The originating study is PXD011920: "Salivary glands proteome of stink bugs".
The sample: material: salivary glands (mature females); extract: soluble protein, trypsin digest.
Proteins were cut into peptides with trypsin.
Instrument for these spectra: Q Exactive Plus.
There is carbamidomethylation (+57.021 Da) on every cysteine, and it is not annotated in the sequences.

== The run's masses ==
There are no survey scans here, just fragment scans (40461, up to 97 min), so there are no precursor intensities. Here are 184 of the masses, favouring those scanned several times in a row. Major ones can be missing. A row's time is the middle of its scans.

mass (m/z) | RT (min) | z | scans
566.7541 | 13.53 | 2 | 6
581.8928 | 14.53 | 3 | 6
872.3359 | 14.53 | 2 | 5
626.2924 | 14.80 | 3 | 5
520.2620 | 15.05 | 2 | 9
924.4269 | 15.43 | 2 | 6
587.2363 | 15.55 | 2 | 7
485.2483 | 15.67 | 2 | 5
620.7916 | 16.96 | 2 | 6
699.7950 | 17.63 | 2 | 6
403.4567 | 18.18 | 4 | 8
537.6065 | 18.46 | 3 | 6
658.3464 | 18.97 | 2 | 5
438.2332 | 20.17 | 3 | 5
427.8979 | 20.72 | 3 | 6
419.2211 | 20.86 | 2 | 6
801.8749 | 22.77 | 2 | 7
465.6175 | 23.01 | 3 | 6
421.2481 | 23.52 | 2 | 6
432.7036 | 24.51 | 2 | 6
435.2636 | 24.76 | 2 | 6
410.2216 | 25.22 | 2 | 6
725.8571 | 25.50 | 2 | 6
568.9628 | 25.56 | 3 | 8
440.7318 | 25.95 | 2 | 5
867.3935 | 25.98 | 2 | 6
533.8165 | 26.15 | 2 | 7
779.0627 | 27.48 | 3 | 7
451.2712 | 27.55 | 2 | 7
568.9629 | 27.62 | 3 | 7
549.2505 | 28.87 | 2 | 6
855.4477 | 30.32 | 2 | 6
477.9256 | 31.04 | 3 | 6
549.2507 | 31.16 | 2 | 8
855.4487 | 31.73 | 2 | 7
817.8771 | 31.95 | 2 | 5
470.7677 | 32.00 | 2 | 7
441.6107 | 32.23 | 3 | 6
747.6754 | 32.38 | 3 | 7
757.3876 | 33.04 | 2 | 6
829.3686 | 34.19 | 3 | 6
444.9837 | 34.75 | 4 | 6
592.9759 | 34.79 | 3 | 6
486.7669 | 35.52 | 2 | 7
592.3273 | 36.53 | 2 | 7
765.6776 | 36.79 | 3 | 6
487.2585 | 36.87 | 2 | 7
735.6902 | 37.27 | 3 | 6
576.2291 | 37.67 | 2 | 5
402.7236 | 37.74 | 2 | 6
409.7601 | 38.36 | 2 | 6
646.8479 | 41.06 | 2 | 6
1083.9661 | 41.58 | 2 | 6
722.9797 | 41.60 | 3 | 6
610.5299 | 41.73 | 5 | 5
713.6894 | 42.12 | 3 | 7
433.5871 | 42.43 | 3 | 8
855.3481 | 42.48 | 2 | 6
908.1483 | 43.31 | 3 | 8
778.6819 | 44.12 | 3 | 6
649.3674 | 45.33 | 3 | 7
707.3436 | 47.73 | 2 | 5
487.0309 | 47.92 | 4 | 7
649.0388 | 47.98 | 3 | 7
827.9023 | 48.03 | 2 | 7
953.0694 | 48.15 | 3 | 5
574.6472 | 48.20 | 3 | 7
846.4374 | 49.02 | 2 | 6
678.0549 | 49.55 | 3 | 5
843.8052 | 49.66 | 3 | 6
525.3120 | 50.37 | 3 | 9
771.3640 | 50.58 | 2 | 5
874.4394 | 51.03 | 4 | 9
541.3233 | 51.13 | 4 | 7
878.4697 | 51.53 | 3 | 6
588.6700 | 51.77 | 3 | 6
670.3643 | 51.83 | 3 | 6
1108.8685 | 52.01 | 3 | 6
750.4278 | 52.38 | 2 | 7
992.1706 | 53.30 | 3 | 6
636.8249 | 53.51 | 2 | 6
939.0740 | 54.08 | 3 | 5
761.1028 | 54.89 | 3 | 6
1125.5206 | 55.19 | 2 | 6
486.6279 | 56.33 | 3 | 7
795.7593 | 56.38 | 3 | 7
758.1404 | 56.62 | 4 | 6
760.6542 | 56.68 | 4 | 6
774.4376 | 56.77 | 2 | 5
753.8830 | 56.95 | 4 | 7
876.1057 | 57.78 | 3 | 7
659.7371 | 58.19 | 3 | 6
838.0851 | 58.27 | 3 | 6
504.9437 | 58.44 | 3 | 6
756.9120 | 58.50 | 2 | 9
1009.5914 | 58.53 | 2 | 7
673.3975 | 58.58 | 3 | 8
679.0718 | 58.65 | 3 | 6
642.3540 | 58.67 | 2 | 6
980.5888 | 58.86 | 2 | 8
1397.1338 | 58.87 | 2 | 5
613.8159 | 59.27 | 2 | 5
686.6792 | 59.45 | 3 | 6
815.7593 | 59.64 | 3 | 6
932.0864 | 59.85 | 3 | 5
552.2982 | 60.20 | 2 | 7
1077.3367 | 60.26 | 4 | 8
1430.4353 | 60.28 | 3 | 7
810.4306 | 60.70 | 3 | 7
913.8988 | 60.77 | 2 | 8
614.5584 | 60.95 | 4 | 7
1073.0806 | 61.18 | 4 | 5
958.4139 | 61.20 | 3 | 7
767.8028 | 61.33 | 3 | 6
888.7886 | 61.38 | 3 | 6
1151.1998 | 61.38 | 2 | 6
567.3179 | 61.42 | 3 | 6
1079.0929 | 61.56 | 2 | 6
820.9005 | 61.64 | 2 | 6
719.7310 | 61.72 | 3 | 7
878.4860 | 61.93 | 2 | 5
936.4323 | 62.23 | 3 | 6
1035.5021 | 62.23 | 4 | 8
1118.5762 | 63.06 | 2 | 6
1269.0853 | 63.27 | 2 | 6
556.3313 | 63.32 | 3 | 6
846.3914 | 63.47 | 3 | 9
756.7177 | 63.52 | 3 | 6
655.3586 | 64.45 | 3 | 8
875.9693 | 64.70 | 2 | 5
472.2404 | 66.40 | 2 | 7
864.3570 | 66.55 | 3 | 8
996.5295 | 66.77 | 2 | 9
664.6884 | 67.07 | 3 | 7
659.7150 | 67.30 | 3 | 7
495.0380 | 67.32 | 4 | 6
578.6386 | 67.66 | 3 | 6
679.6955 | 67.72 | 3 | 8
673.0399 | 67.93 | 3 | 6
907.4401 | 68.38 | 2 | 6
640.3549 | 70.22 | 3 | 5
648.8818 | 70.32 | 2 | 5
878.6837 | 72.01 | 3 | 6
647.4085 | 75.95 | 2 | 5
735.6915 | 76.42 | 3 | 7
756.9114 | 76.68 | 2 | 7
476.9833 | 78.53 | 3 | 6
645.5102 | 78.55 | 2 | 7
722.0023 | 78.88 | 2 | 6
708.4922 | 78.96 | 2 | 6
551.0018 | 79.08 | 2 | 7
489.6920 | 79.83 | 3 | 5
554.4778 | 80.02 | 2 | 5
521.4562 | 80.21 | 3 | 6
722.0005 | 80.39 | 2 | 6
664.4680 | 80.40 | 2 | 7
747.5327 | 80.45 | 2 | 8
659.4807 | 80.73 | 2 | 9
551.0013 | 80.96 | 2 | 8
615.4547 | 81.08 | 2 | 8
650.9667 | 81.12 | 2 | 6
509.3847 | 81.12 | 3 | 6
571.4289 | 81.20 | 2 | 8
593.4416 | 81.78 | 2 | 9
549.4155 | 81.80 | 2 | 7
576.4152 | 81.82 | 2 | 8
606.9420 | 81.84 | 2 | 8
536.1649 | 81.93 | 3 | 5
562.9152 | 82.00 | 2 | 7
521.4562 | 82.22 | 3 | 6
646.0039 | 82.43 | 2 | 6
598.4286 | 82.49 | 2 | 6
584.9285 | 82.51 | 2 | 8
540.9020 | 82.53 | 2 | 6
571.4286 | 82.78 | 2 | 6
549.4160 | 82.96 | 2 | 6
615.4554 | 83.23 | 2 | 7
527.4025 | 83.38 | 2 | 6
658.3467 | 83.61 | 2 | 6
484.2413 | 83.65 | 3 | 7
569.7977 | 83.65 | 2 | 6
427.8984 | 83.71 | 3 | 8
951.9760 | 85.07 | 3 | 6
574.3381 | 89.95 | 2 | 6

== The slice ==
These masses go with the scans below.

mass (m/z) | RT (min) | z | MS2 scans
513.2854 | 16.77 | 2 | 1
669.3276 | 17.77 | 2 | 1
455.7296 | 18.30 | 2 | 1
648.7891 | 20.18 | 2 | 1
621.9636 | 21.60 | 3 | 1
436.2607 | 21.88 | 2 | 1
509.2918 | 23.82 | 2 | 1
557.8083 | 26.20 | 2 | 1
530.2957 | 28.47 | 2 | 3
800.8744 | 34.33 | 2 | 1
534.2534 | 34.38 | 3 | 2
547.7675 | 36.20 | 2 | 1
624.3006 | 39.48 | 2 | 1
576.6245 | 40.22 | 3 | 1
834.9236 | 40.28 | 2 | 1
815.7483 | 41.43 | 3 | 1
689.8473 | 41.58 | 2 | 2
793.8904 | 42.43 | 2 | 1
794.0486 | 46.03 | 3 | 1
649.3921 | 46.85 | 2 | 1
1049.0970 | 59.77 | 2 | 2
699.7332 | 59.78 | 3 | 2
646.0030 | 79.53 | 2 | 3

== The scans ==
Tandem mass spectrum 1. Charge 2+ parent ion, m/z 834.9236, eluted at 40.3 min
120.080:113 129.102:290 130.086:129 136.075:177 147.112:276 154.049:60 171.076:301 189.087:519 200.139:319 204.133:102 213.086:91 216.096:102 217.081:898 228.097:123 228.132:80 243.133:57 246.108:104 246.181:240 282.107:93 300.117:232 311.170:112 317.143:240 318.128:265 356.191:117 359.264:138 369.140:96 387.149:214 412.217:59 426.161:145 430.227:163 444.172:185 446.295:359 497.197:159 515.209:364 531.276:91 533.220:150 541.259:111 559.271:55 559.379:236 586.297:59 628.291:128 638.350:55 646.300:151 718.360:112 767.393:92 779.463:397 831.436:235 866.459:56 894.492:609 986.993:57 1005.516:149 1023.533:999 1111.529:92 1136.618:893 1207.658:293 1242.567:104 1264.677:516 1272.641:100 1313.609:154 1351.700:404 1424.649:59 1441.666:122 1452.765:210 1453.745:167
Assignment: SETSGALEDGYLSIVK
Probability correct: 0.99
Ion assignments:
1023.53	y9
217.08	b2
1136.62	y10
894.49	y8
189.09	a2
1264.68	y12
1351.70	y13
779.46	y7
515.21	b6-H2O
446.30	y4
1207.66	y11
129.10	y1-H2O
147.11	y1
318.13	b3
317.14	int TSGA
246.18	y2
559.38	y5
300.12	b3-H2O
387.15	b4-H2O
1452.77	y14
444.17	b5-H2O
136.08	imm(Y)
646.30	b7
533.22	b6
1005.52	y9-H2O
359.26	y3
130.09	y1-NH3
628.29	b7-H2O
228.10	int TSG-H2O
718.36	y14-NH3^2+
246.11	int TSG
216.10	int SGA
243.13	int LE
Further peaks fit a co-eluting peptide: NIQADEMVEFSSGLK/2 at m/z 834.40, with b2 228.13, b3 356.19, y6 638.35, y7 767.39, y8 866.46

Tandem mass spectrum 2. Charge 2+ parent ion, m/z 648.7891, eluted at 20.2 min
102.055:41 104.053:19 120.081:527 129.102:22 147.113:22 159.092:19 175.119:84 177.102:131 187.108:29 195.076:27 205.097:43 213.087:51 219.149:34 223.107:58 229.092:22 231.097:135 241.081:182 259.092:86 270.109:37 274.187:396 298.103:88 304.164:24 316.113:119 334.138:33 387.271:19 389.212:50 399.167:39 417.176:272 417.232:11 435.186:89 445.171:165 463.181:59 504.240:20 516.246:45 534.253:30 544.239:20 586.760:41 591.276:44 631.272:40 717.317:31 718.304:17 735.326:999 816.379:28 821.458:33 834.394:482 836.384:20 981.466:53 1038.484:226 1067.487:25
Assignment: EEGFVSGSDDVR
Probability correct: 0.99
Ion assignments:
735.33	y7
120.08	imm(F)
834.39	y8
274.19	y2
1038.48	y10
241.08	b2-H2O
445.17	b4-H2O
231.10	a2
177.10	int GF-CO
316.11	b3
435.19	a4
298.10	b3-H2O
259.09	b2
175.12	y1
463.18	b4
981.47	y9
389.21	y3
591.28	y5
205.10	int GF
102.06	a1
631.27	b6-H2O
334.14	int EGF
717.32	y7-H2O
187.11	int VS
816.38	y8-H2O
304.16	int GFV
544.24	b5-H2O
504.24	y4
718.30	y7-NH3

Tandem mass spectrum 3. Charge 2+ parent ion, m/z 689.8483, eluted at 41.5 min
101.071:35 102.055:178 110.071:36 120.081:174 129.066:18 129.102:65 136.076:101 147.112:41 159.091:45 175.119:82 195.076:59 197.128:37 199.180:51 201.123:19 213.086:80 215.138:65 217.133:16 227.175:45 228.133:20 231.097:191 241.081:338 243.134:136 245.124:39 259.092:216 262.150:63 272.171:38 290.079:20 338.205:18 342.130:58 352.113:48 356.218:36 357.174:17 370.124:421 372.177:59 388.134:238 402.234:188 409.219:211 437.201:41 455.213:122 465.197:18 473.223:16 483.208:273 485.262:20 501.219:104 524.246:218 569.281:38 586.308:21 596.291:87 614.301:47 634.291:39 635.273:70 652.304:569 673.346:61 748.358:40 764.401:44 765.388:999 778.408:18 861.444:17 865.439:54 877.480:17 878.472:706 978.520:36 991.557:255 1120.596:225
Assignment: EEELLLQDFSR
Probability correct: 0.99
Ion assignments:
765.39	y6
878.47	y7
652.30	y5
370.12	b3-H2O
241.08	b2-H2O
483.21	b4-H2O
991.56	y8
388.13	b3
1120.60	y9
524.25	y4
259.09	b2
409.22	y3
231.10	a2
102.06	a1
120.08	imm(F)
243.13	int EL
501.22	b4
596.29	b5-H2O
175.12	y1
635.27	y5-NH3
215.14	int EL-CO
262.15	y2
372.18	int EEL
199.18	int LL-CO
614.30	b5
227.18	int LL
748.36	y6-NH3
634.29	y5-H2O
245.12	y2-NH3
356.22	int ELL
101.07	imm(Q)
586.31	a5
485.26	int EELL
338.21	int ELL-H2O
861.44	y7-NH3
357.17	int LQD
473.22	a4

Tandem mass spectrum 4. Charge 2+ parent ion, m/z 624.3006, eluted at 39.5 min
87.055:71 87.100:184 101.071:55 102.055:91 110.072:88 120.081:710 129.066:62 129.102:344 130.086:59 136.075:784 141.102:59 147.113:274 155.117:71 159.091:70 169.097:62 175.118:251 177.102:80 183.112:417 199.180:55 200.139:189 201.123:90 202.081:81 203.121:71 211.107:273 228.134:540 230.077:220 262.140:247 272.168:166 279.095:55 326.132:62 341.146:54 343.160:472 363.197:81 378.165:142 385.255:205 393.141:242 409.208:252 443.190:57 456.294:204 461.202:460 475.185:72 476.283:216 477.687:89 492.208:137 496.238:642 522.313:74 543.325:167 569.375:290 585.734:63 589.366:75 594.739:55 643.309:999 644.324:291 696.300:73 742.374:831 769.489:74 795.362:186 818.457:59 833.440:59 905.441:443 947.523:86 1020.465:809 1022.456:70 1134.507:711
Assignment: INDYVFSFDK
Probability correct: 0.99
Ion assignments:
643.31	y5
742.37	y6
1020.47	y8
136.08	imm(Y)
1134.51	y9
120.08	imm(F)
496.24	y4
228.13	b2
343.16	b3
905.44	y7
129.10	y1-H2O
147.11	y1
211.11	b2-NH3
409.21	y3
262.14	y2
393.14	int NDY
230.08	int ND
200.14	a2
378.17	int DYV
492.21	int NDYV
202.08	int ND-CO
87.06	imm(N)
326.13	b3-NH3
130.09	y1-NH3
279.10	int DY

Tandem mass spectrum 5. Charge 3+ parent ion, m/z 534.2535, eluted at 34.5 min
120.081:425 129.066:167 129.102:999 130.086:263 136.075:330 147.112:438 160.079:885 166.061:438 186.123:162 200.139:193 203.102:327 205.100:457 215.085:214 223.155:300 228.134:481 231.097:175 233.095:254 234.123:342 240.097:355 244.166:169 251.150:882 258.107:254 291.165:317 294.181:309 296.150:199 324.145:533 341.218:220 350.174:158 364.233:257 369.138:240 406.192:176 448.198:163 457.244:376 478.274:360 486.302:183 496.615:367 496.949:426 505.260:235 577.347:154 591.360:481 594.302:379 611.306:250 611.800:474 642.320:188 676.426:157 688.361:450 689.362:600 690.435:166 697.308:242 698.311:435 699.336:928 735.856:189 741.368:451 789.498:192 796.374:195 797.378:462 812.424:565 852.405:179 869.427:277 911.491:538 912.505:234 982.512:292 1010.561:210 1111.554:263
Assignment: MTEQELQFHYFK
Probability correct: 0.99
Ion assignments:
129.10	y1-H2O
611.80	y9-NH3^2+
205.10	a2
741.37	y5
147.11	y1
120.08	imm(F)
594.30	y4
457.24	y3
136.08	imm(Y)
294.18	y2
982.51	y7
869.43	y6
130.09	y1-NH3
1111.55	y8
233.10	b2
611.31	y9-H2O^2+
215.09	b2-H2O
852.41	y6-NH3
448.20	int FHY
Further peaks fit a co-eluting peptide: HWPFEVISDGGKPK/3 at m/z 532.94, with y2 244.17, b2 324.15, y5 486.30, y7 688.36, b5 697.31, b6 796.37

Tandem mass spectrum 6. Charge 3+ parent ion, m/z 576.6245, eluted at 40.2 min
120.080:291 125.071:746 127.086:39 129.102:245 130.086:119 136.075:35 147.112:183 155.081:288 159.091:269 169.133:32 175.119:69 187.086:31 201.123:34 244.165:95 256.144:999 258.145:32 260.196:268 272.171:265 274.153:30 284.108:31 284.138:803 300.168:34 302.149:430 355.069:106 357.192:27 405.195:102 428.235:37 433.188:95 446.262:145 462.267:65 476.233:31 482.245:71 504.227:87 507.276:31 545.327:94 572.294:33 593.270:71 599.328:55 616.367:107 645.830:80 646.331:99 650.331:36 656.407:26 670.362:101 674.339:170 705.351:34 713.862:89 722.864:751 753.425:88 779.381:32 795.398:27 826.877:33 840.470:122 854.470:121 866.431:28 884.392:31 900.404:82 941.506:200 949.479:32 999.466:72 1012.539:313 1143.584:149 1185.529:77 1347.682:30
Assignment: PWPGFMASTHAVGELK
Probability correct: 0.99
Ion assignments:
256.14	a2
284.14	b2
722.86	y14^2+
302.15	int PGF
1012.54	y10
120.08	imm(F)
155.08	int PG
159.09	imm(W)
260.20	y2
129.10	y1-H2O
941.51	y9
147.11	y1
674.34	y13^2+
1143.58	y11
446.26	y4
854.47	y8
130.09	y1-NH3
616.37	y6
646.33	y12^2+ M+1
433.19	int PGFM
545.33	y5
713.86	y14-H2O^2+
753.43	y7
504.23	int PGFMA
645.83	y12^2+
482.25	y14^3+
127.09	int PG-CO
572.29	y11^2+
1347.68	y13

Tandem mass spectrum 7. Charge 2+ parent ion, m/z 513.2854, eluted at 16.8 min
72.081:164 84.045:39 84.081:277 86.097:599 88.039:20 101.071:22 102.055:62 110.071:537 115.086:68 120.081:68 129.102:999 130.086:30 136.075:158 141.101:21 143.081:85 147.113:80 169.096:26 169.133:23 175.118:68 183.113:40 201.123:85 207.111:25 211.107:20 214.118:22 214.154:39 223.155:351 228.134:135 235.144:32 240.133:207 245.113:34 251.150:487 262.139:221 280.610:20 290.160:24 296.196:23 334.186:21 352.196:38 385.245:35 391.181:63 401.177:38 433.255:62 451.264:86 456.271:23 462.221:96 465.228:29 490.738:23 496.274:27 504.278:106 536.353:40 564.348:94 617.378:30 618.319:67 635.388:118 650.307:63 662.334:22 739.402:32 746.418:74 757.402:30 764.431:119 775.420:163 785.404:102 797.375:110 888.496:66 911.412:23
Assignment: HLTVIAEKD
Probability correct: 0.99
Ion assignments:
86.10	imm(L/I)
110.07	imm(H)
251.15	b2
223.16	a2
84.08	imm(K-NH3)
262.14	y2
72.08	imm(V)
775.42	y7
764.43	b7
635.39	b6
504.28	precursor-H2O^2+
462.22	y4
564.35	b5
451.26	b4
201.12	int TV
746.42	b7-H2O
888.50	y8
391.18	y3
102.06	imm(E)
433.26	b4-H2O
183.11	int TV-H2O
536.35	a5
84.05	imm(E-H2O)
352.20	b3
385.25	int TVIA
245.11	y2-NH3
617.38	b6-H2O
757.40	y7-H2O
334.19	b3-H2O
88.04	imm(D)

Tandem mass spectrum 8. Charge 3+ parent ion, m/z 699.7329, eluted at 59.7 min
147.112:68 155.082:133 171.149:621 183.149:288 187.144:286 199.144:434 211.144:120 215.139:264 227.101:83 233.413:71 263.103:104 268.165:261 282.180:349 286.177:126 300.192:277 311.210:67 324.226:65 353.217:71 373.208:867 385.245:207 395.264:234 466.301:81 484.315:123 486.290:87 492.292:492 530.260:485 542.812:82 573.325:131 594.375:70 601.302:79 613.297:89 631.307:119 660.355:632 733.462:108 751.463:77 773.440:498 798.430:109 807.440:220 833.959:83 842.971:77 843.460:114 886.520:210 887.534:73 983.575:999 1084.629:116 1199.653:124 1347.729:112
Assignment: VVTIAPGLFDTPLLSSLPEK
Probability correct: 0.99
Ion assignments:
983.58	y9
373.21	y3
660.36	y6
171.15	a2
773.44	y7
492.29	y9^2+
530.26	int PGLFD
199.14	b2
282.18	b3-H2O
183.15	int PL-CO
187.14	int TI-CO
300.19	b3
215.14	int TI
268.17	int PGL
395.26	b4-H2O
807.44	y15^2+
886.52	y8
385.25	int VTIA
155.08	int PG
573.33	y5
286.18	int TIA
1199.65	y11
484.32	b5
211.14	int PL
631.31	int PGLFDT
1084.63	y10
798.43	y15-H2O^2+
733.46	b8-H2O
263.10	int FD
486.29	y4
227.10	int PE
833.96	y16-H2O^2+
542.81	y10^2+
466.30	b5-H2O
751.46	b8
842.97	y16^2+
147.11	y1
324.23	int PLL

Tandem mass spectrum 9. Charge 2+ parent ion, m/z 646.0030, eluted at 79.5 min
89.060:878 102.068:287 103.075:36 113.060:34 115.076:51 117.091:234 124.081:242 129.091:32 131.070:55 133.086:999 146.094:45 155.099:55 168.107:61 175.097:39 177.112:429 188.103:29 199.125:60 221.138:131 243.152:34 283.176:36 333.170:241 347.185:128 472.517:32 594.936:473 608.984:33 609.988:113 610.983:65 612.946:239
Assignment: not identified

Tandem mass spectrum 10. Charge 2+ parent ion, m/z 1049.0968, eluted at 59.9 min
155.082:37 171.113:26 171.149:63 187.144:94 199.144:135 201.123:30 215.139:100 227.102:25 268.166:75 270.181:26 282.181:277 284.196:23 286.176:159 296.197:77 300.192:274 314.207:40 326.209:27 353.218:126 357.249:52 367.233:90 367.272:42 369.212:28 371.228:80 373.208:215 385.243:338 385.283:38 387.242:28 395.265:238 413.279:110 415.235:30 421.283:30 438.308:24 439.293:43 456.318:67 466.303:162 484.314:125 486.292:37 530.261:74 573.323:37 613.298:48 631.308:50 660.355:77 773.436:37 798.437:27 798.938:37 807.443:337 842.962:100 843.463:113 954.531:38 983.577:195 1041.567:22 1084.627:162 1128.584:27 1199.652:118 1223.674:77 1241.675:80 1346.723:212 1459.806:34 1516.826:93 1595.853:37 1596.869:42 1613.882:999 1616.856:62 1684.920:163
Same neutral mass as scan 8, in a different charge state and at about the same time. The peaks in common include scan 8's y5, y6, y7, y9, y10, y11, y15^2+ and y16^2+.
Assignment: VVTIAPGLFDTPLLSSLPEK
Probability correct: 0.99
Ion assignments:
1613.88	y15
385.24	int VTIA
807.44	y15^2+
282.18	b3-H2O
300.19	b3
395.27	b4-H2O
373.21	y3
1346.72	y12
983.58	y9
1684.92	y16
1084.63	y10
466.30	b5-H2O
286.18	int TIA
199.14	b2
484.31	b5
1199.65	y11
843.46	y16^2+ M+1
413.28	b4
215.14	int TI
842.96	y16^2+
187.14	int TI-CO
1516.83	y14
660.36	y6
296.20	int VTI-H2O
268.17	int PGL
530.26	int PGLFD
456.32	a5
171.15	a2
631.31	int PGLFDT
314.21	int VTI
385.28	a4
155.08	int PG
798.94	y15-NH3^2+
573.32	y5
773.44	y7
486.29	y4
1459.81	y13
201.12	int VT
415.24	int PGLF
798.44	y15-H2O^2+
171.11	int GL
227.10	int PE

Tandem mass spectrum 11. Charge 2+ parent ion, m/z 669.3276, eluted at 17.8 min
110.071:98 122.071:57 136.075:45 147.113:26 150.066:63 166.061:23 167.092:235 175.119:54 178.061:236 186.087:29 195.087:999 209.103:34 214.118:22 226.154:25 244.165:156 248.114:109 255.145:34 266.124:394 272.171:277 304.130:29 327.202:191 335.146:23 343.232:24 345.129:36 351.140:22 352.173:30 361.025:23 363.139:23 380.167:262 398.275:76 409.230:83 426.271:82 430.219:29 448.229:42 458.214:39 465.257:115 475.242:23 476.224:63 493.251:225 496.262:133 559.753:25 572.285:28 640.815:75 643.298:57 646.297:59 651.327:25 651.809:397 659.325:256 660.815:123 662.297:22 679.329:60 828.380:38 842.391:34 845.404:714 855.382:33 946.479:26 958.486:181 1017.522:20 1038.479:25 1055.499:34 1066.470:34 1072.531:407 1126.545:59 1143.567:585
Assignment: GHANIWYSHPR
Probability correct: 0.99
Ion assignments:
195.09	b2
845.40	y6
1143.57	y9
1072.53	y8
266.12	b3
272.17	y2
380.17	b4
659.33	y5
167.09	a2
493.25	b5
958.49	y7
496.26	y4
660.82	precursor-NH3^2+
465.26	a5
248.11	b3-H2O
110.07	imm(H)
409.23	y3
640.82	y10^2+
476.22	b5-NH3
679.33	b6
1126.55	y9-NH3
175.12	y1
136.08	imm(Y)
828.38	y6-NH3
1055.50	y8-NH3
255.15	y2-NH3
209.10	int HA
842.39	b7
352.17	a4
186.09	int AN
572.29	y9^2+
475.24	b5-H2O
363.14	b4-NH3
662.30	b6-NH3

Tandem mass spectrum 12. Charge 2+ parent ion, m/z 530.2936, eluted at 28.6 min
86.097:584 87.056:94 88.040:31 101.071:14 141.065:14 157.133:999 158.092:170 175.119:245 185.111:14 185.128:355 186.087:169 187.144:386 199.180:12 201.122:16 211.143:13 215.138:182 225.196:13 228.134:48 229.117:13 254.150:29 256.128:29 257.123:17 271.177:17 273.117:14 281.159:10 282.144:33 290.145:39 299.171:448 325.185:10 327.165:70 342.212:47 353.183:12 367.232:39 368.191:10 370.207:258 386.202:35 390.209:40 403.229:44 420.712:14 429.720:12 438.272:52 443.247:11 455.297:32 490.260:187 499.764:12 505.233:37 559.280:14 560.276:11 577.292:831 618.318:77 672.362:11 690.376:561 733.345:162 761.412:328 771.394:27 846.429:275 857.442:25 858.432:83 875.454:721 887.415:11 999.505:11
Assignment: GLQALSSLDR
Probability correct: 0.99
Ion assignments:
157.13	int AL-CO
577.29	y5
86.10	imm(L/I)
690.38	y6
299.17	b3
185.13	int AL
761.41	y7
370.21	b4
175.12	y1
490.26	y4
158.09	y1-NH3
342.21	a4
403.23	y3
290.15	y2
386.20	y3-NH3
282.14	b3-NH3
88.04	imm(D)
271.18	a3
201.12	int LS
101.07	imm(Q)
273.12	y2-NH3
559.28	y5-H2O
229.12	int LD
353.18	b4-NH3
672.36	y6-H2O
281.16	b3-H2O

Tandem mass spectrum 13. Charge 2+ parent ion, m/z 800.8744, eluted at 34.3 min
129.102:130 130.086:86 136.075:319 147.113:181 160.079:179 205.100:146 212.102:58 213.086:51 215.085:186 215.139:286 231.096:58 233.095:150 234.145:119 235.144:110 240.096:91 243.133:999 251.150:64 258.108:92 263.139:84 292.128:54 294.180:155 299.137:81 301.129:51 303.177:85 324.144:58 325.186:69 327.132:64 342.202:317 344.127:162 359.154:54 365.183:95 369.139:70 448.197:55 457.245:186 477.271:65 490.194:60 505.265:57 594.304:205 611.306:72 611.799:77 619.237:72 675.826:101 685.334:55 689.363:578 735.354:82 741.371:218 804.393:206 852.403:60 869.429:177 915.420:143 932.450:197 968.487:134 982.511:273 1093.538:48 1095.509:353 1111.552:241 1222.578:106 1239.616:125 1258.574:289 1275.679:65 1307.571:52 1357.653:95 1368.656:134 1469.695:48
The same neutral mass as scan 5, at another charge and at about the same time. Shared peaks include scan 5's y1, y2, y3, y4, y5, y6, y7 and y8.
Assignment: MTEQELQFHYFK
Probability correct: 0.99
Ion assignments:
136.08	imm(Y)
982.51	y7
1111.55	y8
741.37	y5
594.30	y4
457.25	y3
215.09	b2-H2O
147.11	y1
869.43	y6
344.13	b3-H2O
294.18	y2
233.10	b2
205.10	a2
1368.66	y10
129.10	y1-H2O
1239.62	y9
1222.58	y9-NH3
675.83	y10-H2O^2+
130.09	y1-NH3
735.35	y11^2+
611.80	y9-NH3^2+
611.31	y9-H2O^2+
619.24	b5
490.19	b4
852.40	y6-NH3
448.20	int FHY
359.15	int TEQ
1307.57	b10
1469.70	y11
1093.54	y8-H2O
Further peaks fit a co-eluting peptide: LEVYYQDPNLMSK/2 at m/z 800.39, with y2 234.15, b2 243.13, b3 342.20, y3 365.18, b4 505.27, y6 689.36, y7 804.39, y8 932.45, y9 1095.51, y10 1258.57

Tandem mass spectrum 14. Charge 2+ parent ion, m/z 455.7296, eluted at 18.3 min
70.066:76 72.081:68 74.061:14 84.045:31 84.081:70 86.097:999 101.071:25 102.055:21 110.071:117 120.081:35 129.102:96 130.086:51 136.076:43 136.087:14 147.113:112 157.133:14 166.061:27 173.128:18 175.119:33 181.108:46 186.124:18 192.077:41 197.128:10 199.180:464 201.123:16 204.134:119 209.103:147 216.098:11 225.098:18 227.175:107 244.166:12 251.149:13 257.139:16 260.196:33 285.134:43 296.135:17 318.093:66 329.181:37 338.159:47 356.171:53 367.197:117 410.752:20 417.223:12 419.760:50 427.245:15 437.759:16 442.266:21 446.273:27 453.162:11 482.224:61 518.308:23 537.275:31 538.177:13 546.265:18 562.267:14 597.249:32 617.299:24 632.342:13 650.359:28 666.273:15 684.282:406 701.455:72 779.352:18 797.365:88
Assignment: LLSDDYGK
Probability correct: 0.99
Ion assignments:
86.10	imm(L/I)
199.18	a2
684.28	y6
204.13	y2
367.20	y3
147.11	y1
227.18	b2
129.10	y1-H2O
797.37	y7
84.08	imm(K-NH3)
318.09	int SDD
482.22	y4
130.09	y1-NH3
136.08	imm(Y)
597.25	y5
186.12	y2-H2O
779.35	y7-H2O
173.13	int LS-CO
201.12	int LS
666.27	y6-H2O
Further peaks fit a co-eluting peptide: AHSIQIIK/2 at m/z 455.28, with b2 209.10, y2 260.20, b3 296.14, b5 537.28, b6 650.36, y6 701.46

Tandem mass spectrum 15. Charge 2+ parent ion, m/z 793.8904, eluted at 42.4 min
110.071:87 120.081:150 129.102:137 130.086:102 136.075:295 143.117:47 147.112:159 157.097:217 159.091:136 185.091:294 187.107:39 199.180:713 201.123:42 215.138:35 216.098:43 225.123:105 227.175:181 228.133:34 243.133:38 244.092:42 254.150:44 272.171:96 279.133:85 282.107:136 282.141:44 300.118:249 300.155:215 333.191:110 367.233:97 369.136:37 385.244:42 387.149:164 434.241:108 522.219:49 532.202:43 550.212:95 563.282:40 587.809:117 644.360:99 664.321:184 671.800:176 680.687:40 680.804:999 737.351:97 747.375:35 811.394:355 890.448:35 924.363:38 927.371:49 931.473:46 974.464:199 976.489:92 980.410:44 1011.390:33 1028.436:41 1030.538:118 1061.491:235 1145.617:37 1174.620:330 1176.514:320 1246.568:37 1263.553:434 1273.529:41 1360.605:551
Assignment: ILPSDSYFTETWK
Probability correct: 0.99
Ion assignments:
680.80	y11^2+
199.18	a2
1360.61	y11
1263.55	y10
811.39	y6
1176.51	y9
136.08	imm(Y)
185.09	int PS
300.12	int PSD
1061.49	y8
157.10	int PS-CO
974.46	y7
664.32	y5
227.18	b2
671.80	y11-H2O^2+
387.15	int PSDS
147.11	y1
120.08	imm(F)
129.10	y1-H2O
282.11	int PSD-H2O
159.09	imm(W)
333.19	y2
434.24	y3
130.09	y1-NH3
737.35	y12^2+
550.21	int PSDSY
563.28	y4

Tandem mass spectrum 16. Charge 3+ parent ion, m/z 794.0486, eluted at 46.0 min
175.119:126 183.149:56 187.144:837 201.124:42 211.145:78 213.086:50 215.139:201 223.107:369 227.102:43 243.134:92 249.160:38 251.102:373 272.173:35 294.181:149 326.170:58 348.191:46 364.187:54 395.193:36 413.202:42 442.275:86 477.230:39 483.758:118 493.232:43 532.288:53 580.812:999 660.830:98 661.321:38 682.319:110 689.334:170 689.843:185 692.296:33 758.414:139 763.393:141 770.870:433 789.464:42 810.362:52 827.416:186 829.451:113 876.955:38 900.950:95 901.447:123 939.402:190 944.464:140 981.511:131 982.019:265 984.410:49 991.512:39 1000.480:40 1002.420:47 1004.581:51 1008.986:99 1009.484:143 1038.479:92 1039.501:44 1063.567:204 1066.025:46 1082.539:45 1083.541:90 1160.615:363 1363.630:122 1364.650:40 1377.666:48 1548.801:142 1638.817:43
Assignment: SYIESFLYGCPPHAGGGIGLER
Probability correct: 0.99
Ion assignments:
580.81	y12^2+
770.87	y15^2+
251.10	b2
223.11	a2
1160.62	y12
1063.57	y11
215.14	int IE-CO
827.42	y16^2+
689.33	y14^2+
294.18	y5^2+
1009.48	y19^2+ M+1
944.46	y18^2+
758.41	y8
175.12	y1
901.45	y17^2+ M+1
483.76	y10^2+
829.45	y9
1008.99	y19^2+
660.83	y13^2+
900.95	y17^2+
243.13	int IE
364.19	b3
532.29	y11^2+
1377.67	y14
348.19	int SFL
493.23	b4
1000.48	y19-NH3^2+

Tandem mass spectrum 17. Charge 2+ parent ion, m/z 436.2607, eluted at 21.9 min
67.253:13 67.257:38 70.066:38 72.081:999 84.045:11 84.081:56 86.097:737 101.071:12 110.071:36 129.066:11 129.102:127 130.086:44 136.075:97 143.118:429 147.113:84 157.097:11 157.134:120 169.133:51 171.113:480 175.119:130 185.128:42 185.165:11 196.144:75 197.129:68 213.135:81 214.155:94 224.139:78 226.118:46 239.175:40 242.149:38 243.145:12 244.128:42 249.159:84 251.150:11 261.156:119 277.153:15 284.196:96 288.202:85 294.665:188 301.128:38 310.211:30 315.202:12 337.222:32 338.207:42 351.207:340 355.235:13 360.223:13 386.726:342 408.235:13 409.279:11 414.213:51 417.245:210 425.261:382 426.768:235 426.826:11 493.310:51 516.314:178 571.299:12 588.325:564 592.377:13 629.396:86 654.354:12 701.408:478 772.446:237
Assignment: VALYHLR
Probability correct: 0.99
Ion assignments:
72.08	imm(V)
86.10	imm(L/I)
588.33	y4
171.11	b2
701.41	y5
143.12	a2
425.26	y3
386.73	y6^2+
351.21	y5^2+
772.45	y6
294.67	y4^2+
175.12	y1
157.13	int AL-CO
136.08	imm(Y)
284.20	b3
288.20	y2
249.16	int LY-CO
414.21	int LYH
185.13	int AL
301.13	int YH
110.07	imm(H)
277.15	int LY
408.24	y3-NH3
571.30	y4-NH3
251.15	int HL

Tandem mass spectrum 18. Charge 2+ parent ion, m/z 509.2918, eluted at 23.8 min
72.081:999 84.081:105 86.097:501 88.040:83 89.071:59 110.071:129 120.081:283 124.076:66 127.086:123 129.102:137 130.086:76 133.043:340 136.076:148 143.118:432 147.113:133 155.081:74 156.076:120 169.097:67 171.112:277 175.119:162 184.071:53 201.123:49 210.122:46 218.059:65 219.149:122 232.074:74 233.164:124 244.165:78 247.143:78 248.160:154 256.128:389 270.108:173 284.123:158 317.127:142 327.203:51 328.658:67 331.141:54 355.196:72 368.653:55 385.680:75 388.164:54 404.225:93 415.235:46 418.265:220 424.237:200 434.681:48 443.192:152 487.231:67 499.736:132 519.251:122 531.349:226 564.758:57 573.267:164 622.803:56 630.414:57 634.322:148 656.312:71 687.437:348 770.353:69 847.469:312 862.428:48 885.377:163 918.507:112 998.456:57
Assignment: VACGVIGITK
Probability correct: 0.99
Ion assignments:
72.08	imm(V)
86.10	imm(L/I)
143.12	a2
687.44	y7
133.04	imm(C(cam))
847.47	y8
171.11	b2
531.35	y5
418.27	y4
424.24	y8^2+
248.16	y2
317.13	int CGV
129.10	y1-H2O
147.11	y1
918.51	y9
84.08	imm(K-NH3)
130.09	y1-NH3
232.07	int AC
487.23	b5
218.06	int CG
630.41	y6
388.16	b4
331.14	b3
327.20	int GVIG
415.24	y8-H2O^2+

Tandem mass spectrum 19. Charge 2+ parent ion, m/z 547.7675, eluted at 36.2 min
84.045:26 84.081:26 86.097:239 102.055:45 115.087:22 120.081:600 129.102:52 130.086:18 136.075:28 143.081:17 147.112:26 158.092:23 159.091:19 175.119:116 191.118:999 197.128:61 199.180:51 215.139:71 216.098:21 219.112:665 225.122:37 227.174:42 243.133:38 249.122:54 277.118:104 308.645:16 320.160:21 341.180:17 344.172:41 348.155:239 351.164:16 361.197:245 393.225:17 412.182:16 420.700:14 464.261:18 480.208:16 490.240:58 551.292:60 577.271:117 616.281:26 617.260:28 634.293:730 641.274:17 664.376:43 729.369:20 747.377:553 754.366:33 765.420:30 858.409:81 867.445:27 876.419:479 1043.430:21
Assignment: AFELGSEWR
Probability correct: 0.99
Ion assignments:
191.12	a2
634.29	y5
219.11	b2
120.08	imm(F)
747.38	y6
876.42	y7
361.20	y2
348.16	b3
86.10	imm(L/I)
577.27	y4
175.12	y1
277.12	int FE
858.41	y7-H2O
215.14	int EL-CO
490.24	y3
249.12	int FE-CO
102.06	imm(E)
344.17	y2-NH3
243.13	int EL
225.12	int EL-H2O
84.05	imm(E-H2O)
616.28	y5-H2O
158.09	y1-NH3
320.16	a3
729.37	y6-H2O
159.09	imm(W)
308.65	y5-H2O^2+

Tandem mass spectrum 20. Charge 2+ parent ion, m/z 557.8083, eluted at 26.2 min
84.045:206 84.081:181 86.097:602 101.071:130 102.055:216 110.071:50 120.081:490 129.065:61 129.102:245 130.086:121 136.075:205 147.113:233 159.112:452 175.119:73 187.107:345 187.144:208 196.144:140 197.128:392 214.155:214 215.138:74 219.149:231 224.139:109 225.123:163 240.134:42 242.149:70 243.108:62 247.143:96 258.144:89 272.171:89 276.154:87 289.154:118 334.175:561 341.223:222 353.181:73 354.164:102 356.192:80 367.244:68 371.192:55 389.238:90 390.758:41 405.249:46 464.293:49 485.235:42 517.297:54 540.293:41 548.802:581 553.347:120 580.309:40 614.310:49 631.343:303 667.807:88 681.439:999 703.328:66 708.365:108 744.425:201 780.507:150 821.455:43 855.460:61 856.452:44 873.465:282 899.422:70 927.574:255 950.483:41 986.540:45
Assignment: QLEINQLEK
Probability correct: 0.99
Ion assignments:
86.10	imm(L/I)
548.80	precursor-H2O^2+
631.34	y5
873.47	y7
129.10	y1-H2O
147.11	y1
102.06	imm(E)
214.16	a2
84.05	imm(E-H2O)
744.43	y6
84.08	imm(K-NH3)
225.12	b2-NH3
101.07	a1
130.09	y1-NH3
224.14	b2-H2O
708.37	b6-H2O
354.16	b3-NH3
389.24	y3
258.14	y2-H2O
276.15	y2
356.19	int INQ
353.18	b3-H2O
242.15	b2
855.46	y7-H2O
371.19	b3
517.30	y4
614.31	y5-NH3
986.54	y8
821.46	b7-H2O
485.24	int EINQ
950.48	b8-H2O
580.31	b5-H2O
Further peaks fit a co-eluting peptide: SVFVPLRPAK/2 at m/z 557.34, with b2 187.11, b3 334.18, y6 681.44, y7 780.51, y8 927.57

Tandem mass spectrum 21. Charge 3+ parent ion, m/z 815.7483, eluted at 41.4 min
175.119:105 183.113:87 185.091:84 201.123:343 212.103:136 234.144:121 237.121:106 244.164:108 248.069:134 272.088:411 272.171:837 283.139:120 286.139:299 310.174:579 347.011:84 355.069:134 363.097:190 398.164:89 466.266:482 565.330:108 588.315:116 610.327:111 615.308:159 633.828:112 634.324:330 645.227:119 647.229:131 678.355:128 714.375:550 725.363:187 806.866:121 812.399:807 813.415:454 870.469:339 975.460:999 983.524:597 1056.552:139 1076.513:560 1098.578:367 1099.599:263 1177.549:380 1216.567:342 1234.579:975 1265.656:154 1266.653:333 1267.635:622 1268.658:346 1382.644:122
Assignment: NKDVGTVVGIDLGTTYSCVGVYK
Probability correct: 0.99
Ion assignments:
975.46	y8
1234.58	y11
812.40	y7
310.17	y2
1076.51	y9
714.38	b7
466.27	y4
1177.55	y10
1098.58	b11
201.12	int TV
1216.57	y11-H2O
870.47	b9
286.14	int GID
725.36	y6
615.31	b6
248.07	int SC
565.33	y5
183.11	int TV-H2O

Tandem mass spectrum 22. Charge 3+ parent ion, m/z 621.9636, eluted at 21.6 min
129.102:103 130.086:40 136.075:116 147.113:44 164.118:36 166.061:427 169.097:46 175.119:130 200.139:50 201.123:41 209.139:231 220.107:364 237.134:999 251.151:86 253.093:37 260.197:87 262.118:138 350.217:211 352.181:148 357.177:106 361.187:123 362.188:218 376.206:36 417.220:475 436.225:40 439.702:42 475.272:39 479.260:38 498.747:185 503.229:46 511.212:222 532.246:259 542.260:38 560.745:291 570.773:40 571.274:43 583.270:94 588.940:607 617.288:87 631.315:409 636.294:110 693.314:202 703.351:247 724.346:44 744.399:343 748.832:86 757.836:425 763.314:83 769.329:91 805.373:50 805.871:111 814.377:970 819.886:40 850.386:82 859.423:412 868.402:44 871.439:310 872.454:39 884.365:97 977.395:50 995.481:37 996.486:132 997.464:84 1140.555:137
Assignment: VHLENMGSHDIVDGNAR
Probability correct: 0.99
Ion assignments:
237.13	b2
814.38	y15^2+
588.94	y16^3+
417.22	y4
757.84	y14^2+
859.42	y8
631.32	y6
744.40	y7
560.75	b10^2+
532.25	y5
209.14	a2
350.22	b3
693.31	y13^2+
498.75	y9^2+
996.49	y9
175.12	y1
805.87	y15-NH3^2+
636.29	y12^2+
357.18	int LEN
617.29	b11^2+
251.15	int HL
748.83	y14-H2O^2+
850.39	b8-H2O
805.37	y15-H2O^2+
503.23	b9^2+
868.40	b8
724.35	b6
571.27	y11^2+ M+1
570.77	y11^2+
542.26	y10^2+
479.26	b4
253.09	int HD

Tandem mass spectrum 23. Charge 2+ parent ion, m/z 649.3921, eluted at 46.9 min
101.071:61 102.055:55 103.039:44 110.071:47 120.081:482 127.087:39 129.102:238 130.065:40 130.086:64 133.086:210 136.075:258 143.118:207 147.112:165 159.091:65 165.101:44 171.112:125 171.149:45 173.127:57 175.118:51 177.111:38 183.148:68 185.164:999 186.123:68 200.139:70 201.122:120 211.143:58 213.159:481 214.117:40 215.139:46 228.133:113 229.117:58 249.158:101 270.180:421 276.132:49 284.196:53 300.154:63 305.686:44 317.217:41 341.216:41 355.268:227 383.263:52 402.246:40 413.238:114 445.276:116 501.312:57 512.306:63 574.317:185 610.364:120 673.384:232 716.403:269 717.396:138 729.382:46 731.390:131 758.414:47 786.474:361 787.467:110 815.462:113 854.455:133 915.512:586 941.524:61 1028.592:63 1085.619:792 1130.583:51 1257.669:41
Assignment: VLGIEIVEQAVK
Probability correct: 0.99
Ion assignments:
185.16	a2
1085.62	y10
915.51	y8
213.16	b2
270.18	b3
786.47	y7
129.10	y1-H2O
673.38	y6
355.27	a4
143.12	int LG-CO
574.32	y5
147.11	y1
171.11	int LG
201.12	int VE-CO
445.28	y4
413.24	int LGIE
130.09	y1-NH3
300.15	int GIE
512.31	b5
1028.59	y9
101.07	imm(Q)
229.12	int VE
102.06	imm(E)
284.20	int LGI
383.26	b4
317.22	y3

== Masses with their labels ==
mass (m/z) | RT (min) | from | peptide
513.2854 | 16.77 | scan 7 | HLTVIAEKD
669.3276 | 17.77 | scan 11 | GHANIWYSHPR
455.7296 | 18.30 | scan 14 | LLSDDYGK
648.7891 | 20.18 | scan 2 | EEGFVSGSDDVR
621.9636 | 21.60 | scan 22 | VHLENMGSHDIVDGNAR
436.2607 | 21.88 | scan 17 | VALYHLR
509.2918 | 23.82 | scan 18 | VACGVIGITK
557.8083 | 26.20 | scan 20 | QLEINQLEK
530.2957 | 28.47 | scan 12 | GLQALSSLDR
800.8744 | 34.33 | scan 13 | MTEQELQFHYFK
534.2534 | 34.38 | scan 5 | MTEQELQFHYFK
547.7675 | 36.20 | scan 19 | AFELGSEWR
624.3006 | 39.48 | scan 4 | INDYVFSFDK
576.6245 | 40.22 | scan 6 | PWPGFMASTHAVGELK
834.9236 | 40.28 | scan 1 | SETSGALEDGYLSIVK
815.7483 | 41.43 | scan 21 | NKDVGTVVGIDLGTTYSCVGVYK
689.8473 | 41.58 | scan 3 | EEELLLQDFSR
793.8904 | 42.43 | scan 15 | ILPSDSYFTETWK
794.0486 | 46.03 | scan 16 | SYIESFLYGCPPHAGGGIGLER
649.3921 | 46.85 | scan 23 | VLGIEIVEQAVK
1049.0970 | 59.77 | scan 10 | VVTIAPGLFDTPLLSSLPEK
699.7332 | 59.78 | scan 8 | VVTIAPGLFDTPLLSSLPEK
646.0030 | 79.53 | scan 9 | unknown